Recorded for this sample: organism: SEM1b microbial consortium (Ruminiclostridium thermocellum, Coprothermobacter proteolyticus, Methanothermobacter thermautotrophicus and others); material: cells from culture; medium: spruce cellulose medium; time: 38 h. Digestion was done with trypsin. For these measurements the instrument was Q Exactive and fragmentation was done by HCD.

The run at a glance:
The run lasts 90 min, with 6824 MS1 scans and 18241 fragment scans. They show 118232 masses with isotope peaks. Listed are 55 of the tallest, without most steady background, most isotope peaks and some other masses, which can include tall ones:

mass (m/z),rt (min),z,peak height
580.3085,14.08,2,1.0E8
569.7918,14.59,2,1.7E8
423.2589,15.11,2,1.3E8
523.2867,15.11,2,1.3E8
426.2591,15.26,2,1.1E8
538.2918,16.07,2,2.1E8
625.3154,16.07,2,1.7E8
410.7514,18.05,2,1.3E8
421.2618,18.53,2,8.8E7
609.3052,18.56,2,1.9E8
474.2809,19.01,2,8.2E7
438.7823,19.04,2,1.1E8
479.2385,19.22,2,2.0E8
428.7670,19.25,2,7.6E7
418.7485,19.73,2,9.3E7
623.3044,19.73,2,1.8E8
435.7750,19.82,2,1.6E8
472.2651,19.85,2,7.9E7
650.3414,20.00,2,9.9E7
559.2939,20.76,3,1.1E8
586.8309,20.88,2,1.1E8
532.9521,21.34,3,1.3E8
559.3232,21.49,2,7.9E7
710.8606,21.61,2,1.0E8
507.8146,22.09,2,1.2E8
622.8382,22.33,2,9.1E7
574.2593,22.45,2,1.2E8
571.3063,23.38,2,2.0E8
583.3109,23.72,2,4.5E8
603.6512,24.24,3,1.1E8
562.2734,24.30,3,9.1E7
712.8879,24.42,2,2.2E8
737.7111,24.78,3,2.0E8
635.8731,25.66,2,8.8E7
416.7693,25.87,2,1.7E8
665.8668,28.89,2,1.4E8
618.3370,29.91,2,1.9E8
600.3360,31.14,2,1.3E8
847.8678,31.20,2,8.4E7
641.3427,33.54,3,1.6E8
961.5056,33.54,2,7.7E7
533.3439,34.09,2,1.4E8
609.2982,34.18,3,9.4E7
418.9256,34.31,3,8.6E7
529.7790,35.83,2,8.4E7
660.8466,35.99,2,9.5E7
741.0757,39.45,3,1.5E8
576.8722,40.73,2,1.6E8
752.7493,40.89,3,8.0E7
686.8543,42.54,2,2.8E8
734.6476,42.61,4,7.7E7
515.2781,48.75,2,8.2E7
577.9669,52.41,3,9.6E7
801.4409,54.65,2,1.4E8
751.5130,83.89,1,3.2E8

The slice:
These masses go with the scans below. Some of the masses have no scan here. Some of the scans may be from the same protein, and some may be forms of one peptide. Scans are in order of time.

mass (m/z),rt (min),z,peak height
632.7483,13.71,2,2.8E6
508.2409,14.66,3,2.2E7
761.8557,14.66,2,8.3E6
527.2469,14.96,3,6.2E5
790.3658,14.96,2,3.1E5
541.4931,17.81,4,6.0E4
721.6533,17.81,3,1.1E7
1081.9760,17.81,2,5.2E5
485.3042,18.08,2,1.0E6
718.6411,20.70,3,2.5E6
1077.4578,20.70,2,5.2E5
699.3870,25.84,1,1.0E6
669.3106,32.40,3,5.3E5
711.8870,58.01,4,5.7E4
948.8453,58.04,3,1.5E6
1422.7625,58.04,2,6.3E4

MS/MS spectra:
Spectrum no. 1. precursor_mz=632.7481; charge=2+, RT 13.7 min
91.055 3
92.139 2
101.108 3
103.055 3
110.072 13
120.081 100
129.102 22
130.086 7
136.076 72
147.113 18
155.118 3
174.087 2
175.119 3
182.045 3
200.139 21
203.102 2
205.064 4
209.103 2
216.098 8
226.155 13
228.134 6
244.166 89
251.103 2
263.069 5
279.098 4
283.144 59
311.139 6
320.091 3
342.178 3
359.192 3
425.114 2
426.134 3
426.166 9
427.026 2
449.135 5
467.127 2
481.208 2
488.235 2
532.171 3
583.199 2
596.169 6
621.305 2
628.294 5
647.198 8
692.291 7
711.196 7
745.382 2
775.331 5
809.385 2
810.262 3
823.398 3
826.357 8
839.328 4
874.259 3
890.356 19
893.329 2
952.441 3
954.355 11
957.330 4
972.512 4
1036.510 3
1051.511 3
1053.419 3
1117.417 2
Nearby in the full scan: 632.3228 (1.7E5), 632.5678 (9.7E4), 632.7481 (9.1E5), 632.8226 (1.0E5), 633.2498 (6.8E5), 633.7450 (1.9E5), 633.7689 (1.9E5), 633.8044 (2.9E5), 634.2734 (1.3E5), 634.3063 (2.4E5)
What each peak is: y1 at 147.113, y2 at 244.166, y3 at 359.192, y4 at 488.235, y6 at 692.291, y7 at 839.328, y8 at 954.355, y9 at 1117.417, b2 at 311.139, b3 at 426.166, y1-H2O at 129.102, y1-NH3 at 130.086, y2-H2O at 226.155, y6-CH4SO at 628.294, y7-CH4SO at 775.331, y8-CH4SO at 890.356, y9-CH4SO at 1053.419, b8-CH4SO at 957.330, a2 at 283.144, internal M(ox)G at 205.064, internal YD-CO at 251.103, internal DM(ox) at 263.069, internal YD at 279.098, internal DM(ox)G at 320.091, internal YDM(ox) at 426.134, internal GM(ox)ED at 449.135, internal DM(ox)GM(ox) at 467.127, imm(K) at 101.108, imm(F) at 120.081, imm(Y) at 136.076
Interpretation: FYDM(ox)GM(ox)EDPK - 0.99
Source protein: Pyrophosphate--fructose 6-phosphate 1-phosphotransferase (pfp, L7VQ55, Thermoclostridium stercorarium)

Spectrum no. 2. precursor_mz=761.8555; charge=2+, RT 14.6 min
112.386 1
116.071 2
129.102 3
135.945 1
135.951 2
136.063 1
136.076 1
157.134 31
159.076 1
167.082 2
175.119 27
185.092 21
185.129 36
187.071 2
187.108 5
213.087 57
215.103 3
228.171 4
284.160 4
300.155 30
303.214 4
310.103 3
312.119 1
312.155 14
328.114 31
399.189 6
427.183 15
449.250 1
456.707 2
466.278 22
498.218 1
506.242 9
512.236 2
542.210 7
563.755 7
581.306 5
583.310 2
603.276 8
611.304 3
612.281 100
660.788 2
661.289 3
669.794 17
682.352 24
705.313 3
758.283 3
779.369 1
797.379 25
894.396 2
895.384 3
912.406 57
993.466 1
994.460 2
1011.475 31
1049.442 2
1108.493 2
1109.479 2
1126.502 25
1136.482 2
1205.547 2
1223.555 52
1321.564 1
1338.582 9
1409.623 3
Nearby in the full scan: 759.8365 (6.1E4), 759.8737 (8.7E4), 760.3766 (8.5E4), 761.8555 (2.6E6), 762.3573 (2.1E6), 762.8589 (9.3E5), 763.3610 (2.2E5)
What each peak is: y1 at 175.119, y2 at 303.214, y3 at 466.278, y4 at 581.306, y5 at 682.352, y6 at 797.379, y6 2+ at 399.189, y7 at 912.406, y7 2+ at 456.707, y8 at 1011.475, y8 2+ at 506.242, y9 at 1126.502, y9 2+ at 563.755, y10 at 1223.555, y10 2+ at 612.281, y11 at 1338.582, y11 2+ at 669.794, y12 at 1409.623, y12 2+ at 705.313, b2 at 185.129, b3 at 300.155, b5 at 512.236, b6 at 611.304, y3-NH3 at 449.250, y6-H2O at 779.369, y7-H2O at 894.396, y7-NH3 at 895.384, y8-H2O at 993.466, y9-H2O at 1108.493, y9-NH3 at 1109.479, y10-H2O at 1205.547, y10-H2O 2+ at 603.276, y11-NH3 at 1321.564, y11-H2O 2+ at 660.788, a2 at 157.134, a6 at 583.310, internal AD-CO at 159.076, internal DP-CO at 185.092, internal AD at 187.071, internal DV-CO at 187.108, internal DP at 213.087, internal DV at 215.103, internal PDV at 312.155, internal DPD at 328.114, internal DPDV at 427.183, internal PDVDD at 542.210, imm(Y) at 136.076
Interpretation: LADPDVDDTDYKR - 0.99
Source protein: Pyrophosphate--fructose 6-phosphate 1-phosphotransferase (pfp, L7VQ55, Thermoclostridium stercorarium)

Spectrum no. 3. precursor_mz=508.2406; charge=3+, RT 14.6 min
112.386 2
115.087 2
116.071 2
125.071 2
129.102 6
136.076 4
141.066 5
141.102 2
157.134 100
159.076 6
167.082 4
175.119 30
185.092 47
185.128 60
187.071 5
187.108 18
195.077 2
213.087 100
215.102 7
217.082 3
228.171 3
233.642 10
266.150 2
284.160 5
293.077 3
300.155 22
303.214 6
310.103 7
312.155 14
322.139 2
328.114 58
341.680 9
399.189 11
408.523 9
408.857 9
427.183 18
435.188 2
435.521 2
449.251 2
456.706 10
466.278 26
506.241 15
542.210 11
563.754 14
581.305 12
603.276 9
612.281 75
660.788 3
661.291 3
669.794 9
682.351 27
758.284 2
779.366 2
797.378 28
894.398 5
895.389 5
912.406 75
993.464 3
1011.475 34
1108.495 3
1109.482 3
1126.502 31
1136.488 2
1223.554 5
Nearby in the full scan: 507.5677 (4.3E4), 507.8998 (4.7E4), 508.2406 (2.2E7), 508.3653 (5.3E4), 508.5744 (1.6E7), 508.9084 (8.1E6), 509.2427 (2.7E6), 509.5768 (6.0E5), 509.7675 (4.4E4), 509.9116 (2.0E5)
Same neutral mass as scan 2, in a different charge state and at about the same time. Recurring here: that scan's y7 2+, y8, y8 2+, y9, y9 2+, y10, y10 2+ and y11 2+.
What each peak is: y1 at 175.119, y2 at 303.214, y3 at 466.278, y3 2+ at 233.642, y4 at 581.305, y5 at 682.351, y5 2+ at 341.680, y6 at 797.378, y6 2+ at 399.189, y7 at 912.406, y7 2+ at 456.706, y8 at 1011.475, y8 2+ at 506.241, y9 at 1126.502, y9 2+ at 563.754, y10 at 1223.554, y10 2+ at 612.281, y10 3+ at 408.523, y11 2+ at 669.794, b2 at 185.128, b3 at 300.155, y3-NH3 at 449.251, y6-H2O at 779.366, y7-H2O at 894.398, y8-H2O at 993.464, y9-H2O at 1108.495, y9-NH3 at 1109.482, y10-H2O 2+ at 603.276, y11-H2O 2+ at 660.788, a2 at 157.134, internal AD-CO at 159.076, internal DP-CO at 185.092, internal AD at 187.071, internal DV-CO at 187.108, internal DP at 213.087, internal DV at 215.102, internal DT at 217.082, internal PDV at 312.155, internal DPD at 328.114, internal DPDV at 427.183, internal PDVDD at 542.210, imm(Y) at 136.076, y10 3+ isotope at 408.857, y11-H2O 2+ isotope at 661.291
Interpretation: LADPDVDDTDYKR - 0.99
Source protein: Pyrophosphate--fructose 6-phosphate 1-phosphotransferase (pfp, L7VQ55, Thermoclostridium stercorarium)

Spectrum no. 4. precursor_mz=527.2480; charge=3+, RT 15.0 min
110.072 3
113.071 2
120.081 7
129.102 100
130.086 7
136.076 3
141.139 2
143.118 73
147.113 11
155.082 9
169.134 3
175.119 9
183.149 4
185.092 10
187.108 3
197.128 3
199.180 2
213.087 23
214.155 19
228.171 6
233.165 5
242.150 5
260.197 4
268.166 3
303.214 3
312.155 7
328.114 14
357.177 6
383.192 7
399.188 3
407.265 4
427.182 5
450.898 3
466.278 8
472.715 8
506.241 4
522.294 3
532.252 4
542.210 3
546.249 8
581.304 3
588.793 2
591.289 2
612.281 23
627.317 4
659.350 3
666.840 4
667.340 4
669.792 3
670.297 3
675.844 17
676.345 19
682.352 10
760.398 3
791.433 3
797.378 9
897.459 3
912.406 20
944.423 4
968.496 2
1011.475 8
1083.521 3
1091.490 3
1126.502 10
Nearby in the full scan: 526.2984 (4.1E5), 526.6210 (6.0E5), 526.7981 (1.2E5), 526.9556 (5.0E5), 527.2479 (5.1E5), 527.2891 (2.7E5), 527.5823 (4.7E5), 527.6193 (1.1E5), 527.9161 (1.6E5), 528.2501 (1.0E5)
Against scan 3, this peptide measures about 57.02 Da heavier. Recurring here: scan 3's y5, y6, y7, y8, y8 2+, y9, y10 2+ and y11 2+. Shifted by that mass: that scan's b2 to 242.150, b3 to 357.177.
What each peak is: y1 at 175.119, y2 at 303.214, y3 at 466.278, y4 at 581.304, y5 at 682.352, y6 at 797.378, y7 at 912.406, y8 at 1011.475, y8 2+ at 506.241, y9 at 1126.502, y10 2+ at 612.281, y11 2+ at 669.792, b2 at 242.150, b3 at 357.177, a1 at 143.118, a2 at 214.155, internal PDV at 312.155, internal DPD at 328.114, internal DPDV at 427.182, internal PDVDD at 542.210, imm(Y) at 136.076, y11 2+ isotope at 670.297
Interpretation: (cam)-LADPDVDDTDYKR - 0.70
Source protein: Pyrophosphate--fructose 6-phosphate 1-phosphotransferase (pfp, L7VQ55, Thermoclostridium stercorarium), if the peptide is right

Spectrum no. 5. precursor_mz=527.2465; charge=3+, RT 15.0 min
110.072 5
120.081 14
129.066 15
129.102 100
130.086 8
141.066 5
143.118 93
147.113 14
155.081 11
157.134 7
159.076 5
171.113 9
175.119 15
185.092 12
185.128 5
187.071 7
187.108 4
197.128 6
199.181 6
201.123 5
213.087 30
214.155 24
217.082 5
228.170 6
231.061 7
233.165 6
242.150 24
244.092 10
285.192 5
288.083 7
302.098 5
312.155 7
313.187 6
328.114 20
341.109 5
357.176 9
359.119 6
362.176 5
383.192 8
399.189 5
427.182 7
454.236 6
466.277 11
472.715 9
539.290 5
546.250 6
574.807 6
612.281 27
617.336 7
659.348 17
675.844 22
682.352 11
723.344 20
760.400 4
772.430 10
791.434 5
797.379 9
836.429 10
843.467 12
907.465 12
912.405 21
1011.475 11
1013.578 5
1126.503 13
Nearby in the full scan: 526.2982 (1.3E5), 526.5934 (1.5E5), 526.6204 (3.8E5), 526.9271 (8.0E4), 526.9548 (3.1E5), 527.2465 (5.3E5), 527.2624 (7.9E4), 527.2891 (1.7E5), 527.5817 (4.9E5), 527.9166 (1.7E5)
Against scan 3, the neutral mass is about 57.02 Da heavier. Recurring here: that scan's y3, y5, y6, y6 2+, y7, y8, y9 and y10 2+. Moved by the same mass: that scan's b2 to 242.150, b3 to 357.176.
What each peak is: y1 at 175.119, y3 at 466.277, y5 at 682.352, y6 at 797.379, y6 2+ at 399.189, y7 at 912.405, y8 at 1011.475, y9 at 1126.503, y10 2+ at 612.281, b1 at 171.113, b2 at 242.150, b3 at 357.176, a1 at 143.118, a2 at 214.155, internal PDV at 312.155, internal DPD at 328.114, internal DPDV at 427.182
Interpretation: (cam)-LADPDVDDTDYKR - 0.85
Source protein: Pyrophosphate--fructose 6-phosphate 1-phosphotransferase (pfp, L7VQ55, Thermoclostridium stercorarium)

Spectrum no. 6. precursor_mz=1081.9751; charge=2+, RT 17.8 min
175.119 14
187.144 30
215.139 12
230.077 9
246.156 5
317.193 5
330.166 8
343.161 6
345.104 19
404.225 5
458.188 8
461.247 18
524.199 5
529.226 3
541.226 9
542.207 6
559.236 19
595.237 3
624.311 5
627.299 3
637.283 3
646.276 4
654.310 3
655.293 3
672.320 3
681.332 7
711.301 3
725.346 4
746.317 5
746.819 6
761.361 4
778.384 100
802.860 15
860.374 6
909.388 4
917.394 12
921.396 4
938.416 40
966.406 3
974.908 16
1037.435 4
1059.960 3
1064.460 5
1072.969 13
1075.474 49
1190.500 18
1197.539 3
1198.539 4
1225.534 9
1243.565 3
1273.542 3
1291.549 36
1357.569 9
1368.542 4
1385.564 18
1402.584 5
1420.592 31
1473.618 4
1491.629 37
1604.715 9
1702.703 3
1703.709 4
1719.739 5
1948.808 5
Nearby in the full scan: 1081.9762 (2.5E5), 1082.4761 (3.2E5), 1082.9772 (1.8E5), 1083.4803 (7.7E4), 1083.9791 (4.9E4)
What each peak is: y1 at 175.119, y2 at 246.156, y3 at 317.193, y4 at 404.225, y5 at 461.247, y6 at 624.311, y7 at 681.332, y8 at 778.384, y9 at 938.416, y10 at 1075.474, y11 at 1190.500, y12 at 1291.549, y12 2+ at 646.276, y13 at 1420.592, y14 at 1491.629, y14 2+ at 746.317, y15 at 1604.715, y15 2+ at 802.860, y16 at 1719.739, y16 2+ at 860.374, y17 2+ at 917.394, y18 at 1948.808, y18 2+ at 974.908, b2 at 215.139, b3 at 330.166, b5 at 559.236, b6 at 672.320, b11 at 1225.534, b12 at 1385.564, b15 at 1702.703, y8-NH3 at 761.361, y9-NH3 at 921.396, y12-H2O at 1273.542, y13-H2O at 1402.584, y14-H2O at 1473.618, b5-H2O at 541.226, b5-NH3 at 542.207, b6-H2O at 654.310, b6-NH3 at 655.293, b7-H2O at 725.346, b12-NH3 at 1368.542, a2 at 187.144, a11 at 1197.539, a12 at 1357.569, parent-H2O 2+ at 1072.969, internal DN at 230.077, internal IDN at 343.161, internal DND at 345.104, internal IDND at 458.188, y14 2+ isotope at 746.819, a11 isotope at 1198.539, b15 isotope at 1703.709
Interpretation: TIDNDLAETDHC(cam)PGYGSAAR - 0.99
Source protein: Pyrophosphate--fructose 6-phosphate 1-phosphotransferase (pfp, L7VQ55, Thermoclostridium stercorarium)

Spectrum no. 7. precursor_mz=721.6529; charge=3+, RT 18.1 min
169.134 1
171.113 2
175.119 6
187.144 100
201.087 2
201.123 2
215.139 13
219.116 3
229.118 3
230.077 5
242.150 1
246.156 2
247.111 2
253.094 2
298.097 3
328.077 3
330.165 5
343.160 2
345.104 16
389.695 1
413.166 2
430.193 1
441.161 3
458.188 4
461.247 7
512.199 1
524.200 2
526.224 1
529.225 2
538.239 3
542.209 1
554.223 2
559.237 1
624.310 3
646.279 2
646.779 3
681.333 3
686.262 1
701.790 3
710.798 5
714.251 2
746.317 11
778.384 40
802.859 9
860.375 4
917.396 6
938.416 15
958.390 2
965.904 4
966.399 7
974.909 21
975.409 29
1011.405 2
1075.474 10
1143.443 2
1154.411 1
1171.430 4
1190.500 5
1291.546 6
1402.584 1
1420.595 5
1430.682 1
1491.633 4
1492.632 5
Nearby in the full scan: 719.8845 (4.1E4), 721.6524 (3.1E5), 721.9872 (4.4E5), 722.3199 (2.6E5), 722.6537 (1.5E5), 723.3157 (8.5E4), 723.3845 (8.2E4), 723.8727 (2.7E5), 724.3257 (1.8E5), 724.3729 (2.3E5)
The same neutral mass as scan 6, at another charge and at about the same time. Shared peaks include that scan's y12 2+, y13, y14, y14 2+, y15 2+, y16 2+, y17 2+ and y18 2+.
What each peak is: y1 at 175.119, y2 at 246.156, y5 at 461.247, y6 at 624.310, y7 at 681.333, y8 at 778.384, y8 2+ at 389.695, y9 at 938.416, y10 at 1075.474, y10 2+ at 538.239, y11 at 1190.500, y12 at 1291.546, y12 2+ at 646.279, y13 at 1420.595, y13 2+ at 710.798, y14 at 1491.633, y14 2+ at 746.317, y15 2+ at 802.859, y16 2+ at 860.375, y17 2+ at 917.396, y18 2+ at 974.909, b2 at 215.139, b3 at 330.165, b5 at 559.237, y13-H2O at 1402.584, y13-H2O 2+ at 701.790, y18-H2O 2+ at 965.904, y18-NH3 2+ at 966.399, b5-NH3 at 542.209, a2 at 187.144, internal AE at 201.087, internal ID-CO at 201.123, internal ID at 229.118, internal DN at 230.077, internal DH at 253.094, internal HC(cam) at 298.097, internal IDN at 343.160, internal DND at 345.104, internal IDND at 458.188, y12 2+ isotope at 646.779, y18 2+ isotope at 975.409, y14 isotope at 1492.632
Interpretation: TIDNDLAETDHC(cam)PGYGSAAR - 0.99
Source protein: Pyrophosphate--fructose 6-phosphate 1-phosphotransferase (pfp, L7VQ55, Thermoclostridium stercorarium)

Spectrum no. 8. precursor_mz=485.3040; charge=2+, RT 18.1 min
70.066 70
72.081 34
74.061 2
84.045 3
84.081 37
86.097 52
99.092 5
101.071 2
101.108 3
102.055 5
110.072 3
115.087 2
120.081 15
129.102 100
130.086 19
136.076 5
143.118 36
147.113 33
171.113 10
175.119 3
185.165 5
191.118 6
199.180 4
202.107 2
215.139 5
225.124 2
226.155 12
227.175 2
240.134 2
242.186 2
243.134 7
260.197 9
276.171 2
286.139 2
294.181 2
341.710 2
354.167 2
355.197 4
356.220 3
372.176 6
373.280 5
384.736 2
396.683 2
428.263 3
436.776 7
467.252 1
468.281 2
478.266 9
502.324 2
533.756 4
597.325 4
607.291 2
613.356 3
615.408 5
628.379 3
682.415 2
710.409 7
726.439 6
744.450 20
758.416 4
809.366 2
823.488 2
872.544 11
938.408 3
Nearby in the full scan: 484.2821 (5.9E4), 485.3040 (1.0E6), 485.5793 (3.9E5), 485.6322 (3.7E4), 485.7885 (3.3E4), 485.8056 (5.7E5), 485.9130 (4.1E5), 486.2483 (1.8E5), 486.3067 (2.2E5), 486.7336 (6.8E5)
What each peak is: y1 at 147.113, y2 at 260.197, y3 at 373.280, y4 at 502.324, y5 at 615.408, y6 at 744.450, y7 at 872.544, y7 2+ at 436.776, b2 at 226.155, b3 at 355.197, b4 at 468.281, b5 at 597.325, b6 at 710.409, b7 at 823.488, y1-H2O at 129.102, y1-NH3 at 130.086, y2-H2O at 242.186, y6-H2O at 726.439, y7-NH3 2+ at 428.263, a6 at 682.415, internal LL-CO at 199.180, internal EL-CO at 215.139, internal EL-H2O at 225.124, internal LL at 227.175, internal EL at 243.134, internal ELE-H2O at 354.167, internal LEL at 356.220, internal ELE at 372.176, imm(P) at 70.066, imm(E-H2O) at 84.045, imm(K-NH3) at 84.081, imm(L/I) at 86.097, imm(K) at 101.108, imm(E) at 102.055
Interpretation: PKELELLK - 0.99
Source protein: Pyrophosphate--fructose 6-phosphate 1-phosphotransferase (pfp, L7VQ55, Thermoclostridium stercorarium)

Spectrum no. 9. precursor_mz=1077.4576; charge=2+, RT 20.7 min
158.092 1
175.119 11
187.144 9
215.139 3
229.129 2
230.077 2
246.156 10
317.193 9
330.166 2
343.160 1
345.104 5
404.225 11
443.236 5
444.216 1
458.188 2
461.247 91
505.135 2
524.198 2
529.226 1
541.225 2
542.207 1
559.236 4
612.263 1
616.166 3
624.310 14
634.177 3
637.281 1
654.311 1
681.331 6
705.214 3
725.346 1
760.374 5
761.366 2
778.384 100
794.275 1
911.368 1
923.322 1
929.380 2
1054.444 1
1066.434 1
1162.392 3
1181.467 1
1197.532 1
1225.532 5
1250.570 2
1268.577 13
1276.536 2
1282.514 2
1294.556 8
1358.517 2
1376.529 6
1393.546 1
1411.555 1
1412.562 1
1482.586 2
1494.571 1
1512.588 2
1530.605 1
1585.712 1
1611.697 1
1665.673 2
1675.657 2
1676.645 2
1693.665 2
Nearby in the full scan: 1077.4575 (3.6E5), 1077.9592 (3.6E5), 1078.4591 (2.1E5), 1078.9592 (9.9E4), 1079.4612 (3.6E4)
Against scan 6, the neutral mass is about 9.04 Da lighter. Shared peaks include scan 6's y1, y2, y3, y4, y5, y6, y7 and y8. Moved by the same mass: scan 6's b12 to 1376.529, b15 to 1693.665, y9 to 929.380, y10 to 1066.434, y11 to 1181.467.
What each peak is: y1 at 175.119, y2 at 246.156, y3 at 317.193, y4 at 404.225, y5 at 461.247, y6 at 624.310, y7 at 681.331, y8 at 778.384, y9 at 929.380, y10 at 1066.434, y11 at 1181.467, y12 at 1282.514, y13 at 1411.555, y14 at 1482.586, b2 at 215.139, b3 at 330.166, b5 at 559.236, b11 at 1225.532, b12 at 1376.529, b14 at 1530.605, b15 at 1693.665, y1-NH3 at 158.092, y2-NH3 at 229.129, y5-H2O at 443.236, y8-H2O at 760.374, y9-H2O at 911.368, y13-H2O at 1393.546, b5-H2O at 541.225, b5-NH3 at 542.207, b6-H2O at 654.311, b7-H2O at 725.346, b12-H2O at 1358.517, b14-H2O at 1512.588, b15-H2O at 1675.657, b15-NH3 at 1676.645, a2 at 187.144, a11 at 1197.532, a15 at 1665.673, internal DN at 230.077, internal IDN at 343.160, internal DND at 345.104, internal IDND at 458.188, internal TDHC(triox) at 505.135, y13 isotope at 1412.562
Interpretation: TIDNDLAETDHC(triox)PGYGSAAR - 0.90
Source protein: Pyrophosphate--fructose 6-phosphate 1-phosphotransferase (pfp, L7VQ55, Thermoclostridium stercorarium)

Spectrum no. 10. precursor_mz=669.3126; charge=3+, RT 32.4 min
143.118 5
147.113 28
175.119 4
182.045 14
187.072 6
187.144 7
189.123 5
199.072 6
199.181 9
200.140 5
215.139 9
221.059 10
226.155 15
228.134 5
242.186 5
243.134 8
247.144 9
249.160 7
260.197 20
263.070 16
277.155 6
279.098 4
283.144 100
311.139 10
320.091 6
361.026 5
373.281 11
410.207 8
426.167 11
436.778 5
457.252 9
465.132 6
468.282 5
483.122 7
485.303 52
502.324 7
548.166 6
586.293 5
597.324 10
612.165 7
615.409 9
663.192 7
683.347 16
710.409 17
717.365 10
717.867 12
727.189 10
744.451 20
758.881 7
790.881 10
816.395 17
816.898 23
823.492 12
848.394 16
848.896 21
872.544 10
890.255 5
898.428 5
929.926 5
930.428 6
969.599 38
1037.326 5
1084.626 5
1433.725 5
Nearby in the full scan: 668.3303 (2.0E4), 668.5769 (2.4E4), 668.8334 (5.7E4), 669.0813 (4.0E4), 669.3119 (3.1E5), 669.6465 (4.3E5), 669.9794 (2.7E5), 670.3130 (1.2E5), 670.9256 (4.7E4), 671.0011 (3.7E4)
Against scan 1, the neutral mass is about 741.43 Da heavier. Shared peaks include scan 1's b2, b3 and y1. Moved by the same mass: scan 1's y6 to 1433.725 (y12 here).
What each peak is: y1 at 147.113, y2 at 260.197, y3 at 373.281, y3 2+ at 187.144, y4 at 502.324, y5 at 615.409, y6 at 744.451, y7 at 872.544, y7 2+ at 436.778, y8 at 969.599, y8 2+ at 485.303, y9 at 1084.626, y12 at 1433.725, y12 2+ at 717.365, y13 2+ at 790.881, y14 2+ at 848.394, y15 2+ at 929.926, b2 at 311.139, b3 at 426.167, b8 at 1037.326, y2-H2O at 242.186, y13-CH4SO 2+ at 758.881, y14-CH4SO 2+ at 816.395, a2 at 283.144, internal EL-CO at 215.139, internal GM(diox) at 221.059, internal PK at 226.155, internal EL at 243.134, internal DM(ox) at 263.070, internal YD at 279.098, internal DM(ox)G at 320.091, internal GM(diox)ED at 465.132, internal PKEL at 468.282, internal DM(ox)GM(diox) at 483.122, internal PKELE at 597.324, internal PKELEL at 710.409, y12 2+ isotope at 717.867, y14-CH4SO 2+ isotope at 816.898, y14 2+ isotope at 848.896, y15 2+ isotope at 930.428
Interpretation: FYDM(ox)GM(diox)EDPKELELLK - 0.85
Source protein: Pyrophosphate--fructose 6-phosphate 1-phosphotransferase (pfp, L7VQ55, Thermoclostridium stercorarium)

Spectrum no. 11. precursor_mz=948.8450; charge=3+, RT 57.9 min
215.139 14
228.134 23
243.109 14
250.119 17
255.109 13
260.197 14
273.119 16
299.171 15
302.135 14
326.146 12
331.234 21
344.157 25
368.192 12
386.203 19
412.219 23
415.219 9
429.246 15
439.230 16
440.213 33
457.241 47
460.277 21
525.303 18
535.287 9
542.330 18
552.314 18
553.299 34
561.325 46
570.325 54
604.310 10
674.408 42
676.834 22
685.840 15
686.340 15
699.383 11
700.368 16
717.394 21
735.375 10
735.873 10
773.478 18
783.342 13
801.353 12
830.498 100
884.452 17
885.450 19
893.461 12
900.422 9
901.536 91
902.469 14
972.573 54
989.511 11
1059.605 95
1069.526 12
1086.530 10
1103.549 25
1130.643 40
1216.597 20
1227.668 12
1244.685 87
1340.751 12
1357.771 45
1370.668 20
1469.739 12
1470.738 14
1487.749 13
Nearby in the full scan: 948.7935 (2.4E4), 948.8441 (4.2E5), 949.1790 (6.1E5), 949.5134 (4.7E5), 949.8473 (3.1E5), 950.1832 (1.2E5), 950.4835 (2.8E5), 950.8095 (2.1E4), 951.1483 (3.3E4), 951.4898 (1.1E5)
What each peak is: y2 at 260.197, y3 at 331.234, y4 at 460.277, y5 at 561.325, y6 at 674.408, y7 at 773.478, y8 at 830.498, y9 at 901.536, y10 at 972.573, y11 at 1059.605, y12 at 1130.643, y13 at 1244.685, y14 at 1357.771, b9 at 902.469, b16 at 1487.749, y13-NH3 at 1227.668, y14-NH3 at 1340.751, b9-H2O at 884.452, b15-H2O at 1370.668, b16-H2O at 1469.739, internal IT at 215.139, internal IN at 228.134, internal NAS-H2O at 255.109, internal NAS at 273.119, internal INA at 299.171, internal TEA at 302.135, internal NASA at 344.157, internal INAS at 386.203, internal ITEA at 415.219, b9-H2O isotope at 885.450, b16-H2O isotope at 1470.738
Interpretation: LVGN(deam)AIFGQ(deam)SGGPTSVINASAAGVITEALK - 0.85
Source protein: Pyrophosphate--fructose 6-phosphate 1-phosphotransferase (pfp, L7VQ55, Thermoclostridium stercorarium)

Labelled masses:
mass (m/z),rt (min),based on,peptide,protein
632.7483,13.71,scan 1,FYDM(ox)GM(ox)EDPK,pfp
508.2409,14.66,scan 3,LADPDVDDTDYKR,pfp
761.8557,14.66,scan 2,LADPDVDDTDYKR,pfp
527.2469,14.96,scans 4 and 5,(cam)-LADPDVDDTDYKR,pfp
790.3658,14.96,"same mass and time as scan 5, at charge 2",(cam)-LADPDVDDTDYKR,pfp
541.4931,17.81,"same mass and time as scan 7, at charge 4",TIDNDLAETDHC(cam)PGYGSAAR,pfp
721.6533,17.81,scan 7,TIDNDLAETDHC(cam)PGYGSAAR,pfp
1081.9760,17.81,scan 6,TIDNDLAETDHC(cam)PGYGSAAR,pfp
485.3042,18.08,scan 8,PKELELLK,pfp
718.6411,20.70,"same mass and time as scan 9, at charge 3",TIDNDLAETDHC(triox)PGYGSAAR,pfp
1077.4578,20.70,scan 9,TIDNDLAETDHC(triox)PGYGSAAR,pfp
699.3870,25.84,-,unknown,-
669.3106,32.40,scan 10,FYDM(ox)GM(diox)EDPKELELLK,pfp
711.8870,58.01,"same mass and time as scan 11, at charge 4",LVGN(deam)AIFGQ(deam)SGGPTSVINASAAGVITEALK,pfp
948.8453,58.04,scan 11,LVGN(deam)AIFGQ(deam)SGGPTSVINASAAGVITEALK,pfp
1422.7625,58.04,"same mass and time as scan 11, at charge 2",LVGN(deam)AIFGQ(deam)SGGPTSVINASAAGVITEALK,pfp

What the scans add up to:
- Scans 1, 2, 3, 5, 6, 7, 8, 9, 10 and 11: 6 peptides of Pyrophosphate--fructose 6-phosphate 1-phosphotransferase (pfp, L7VQ55, Thermoclostridium stercorarium). These scans cover residues 4-33, 55-70, 84-96 and 143-162 of its 416 residues. Scan 4 may belong here too.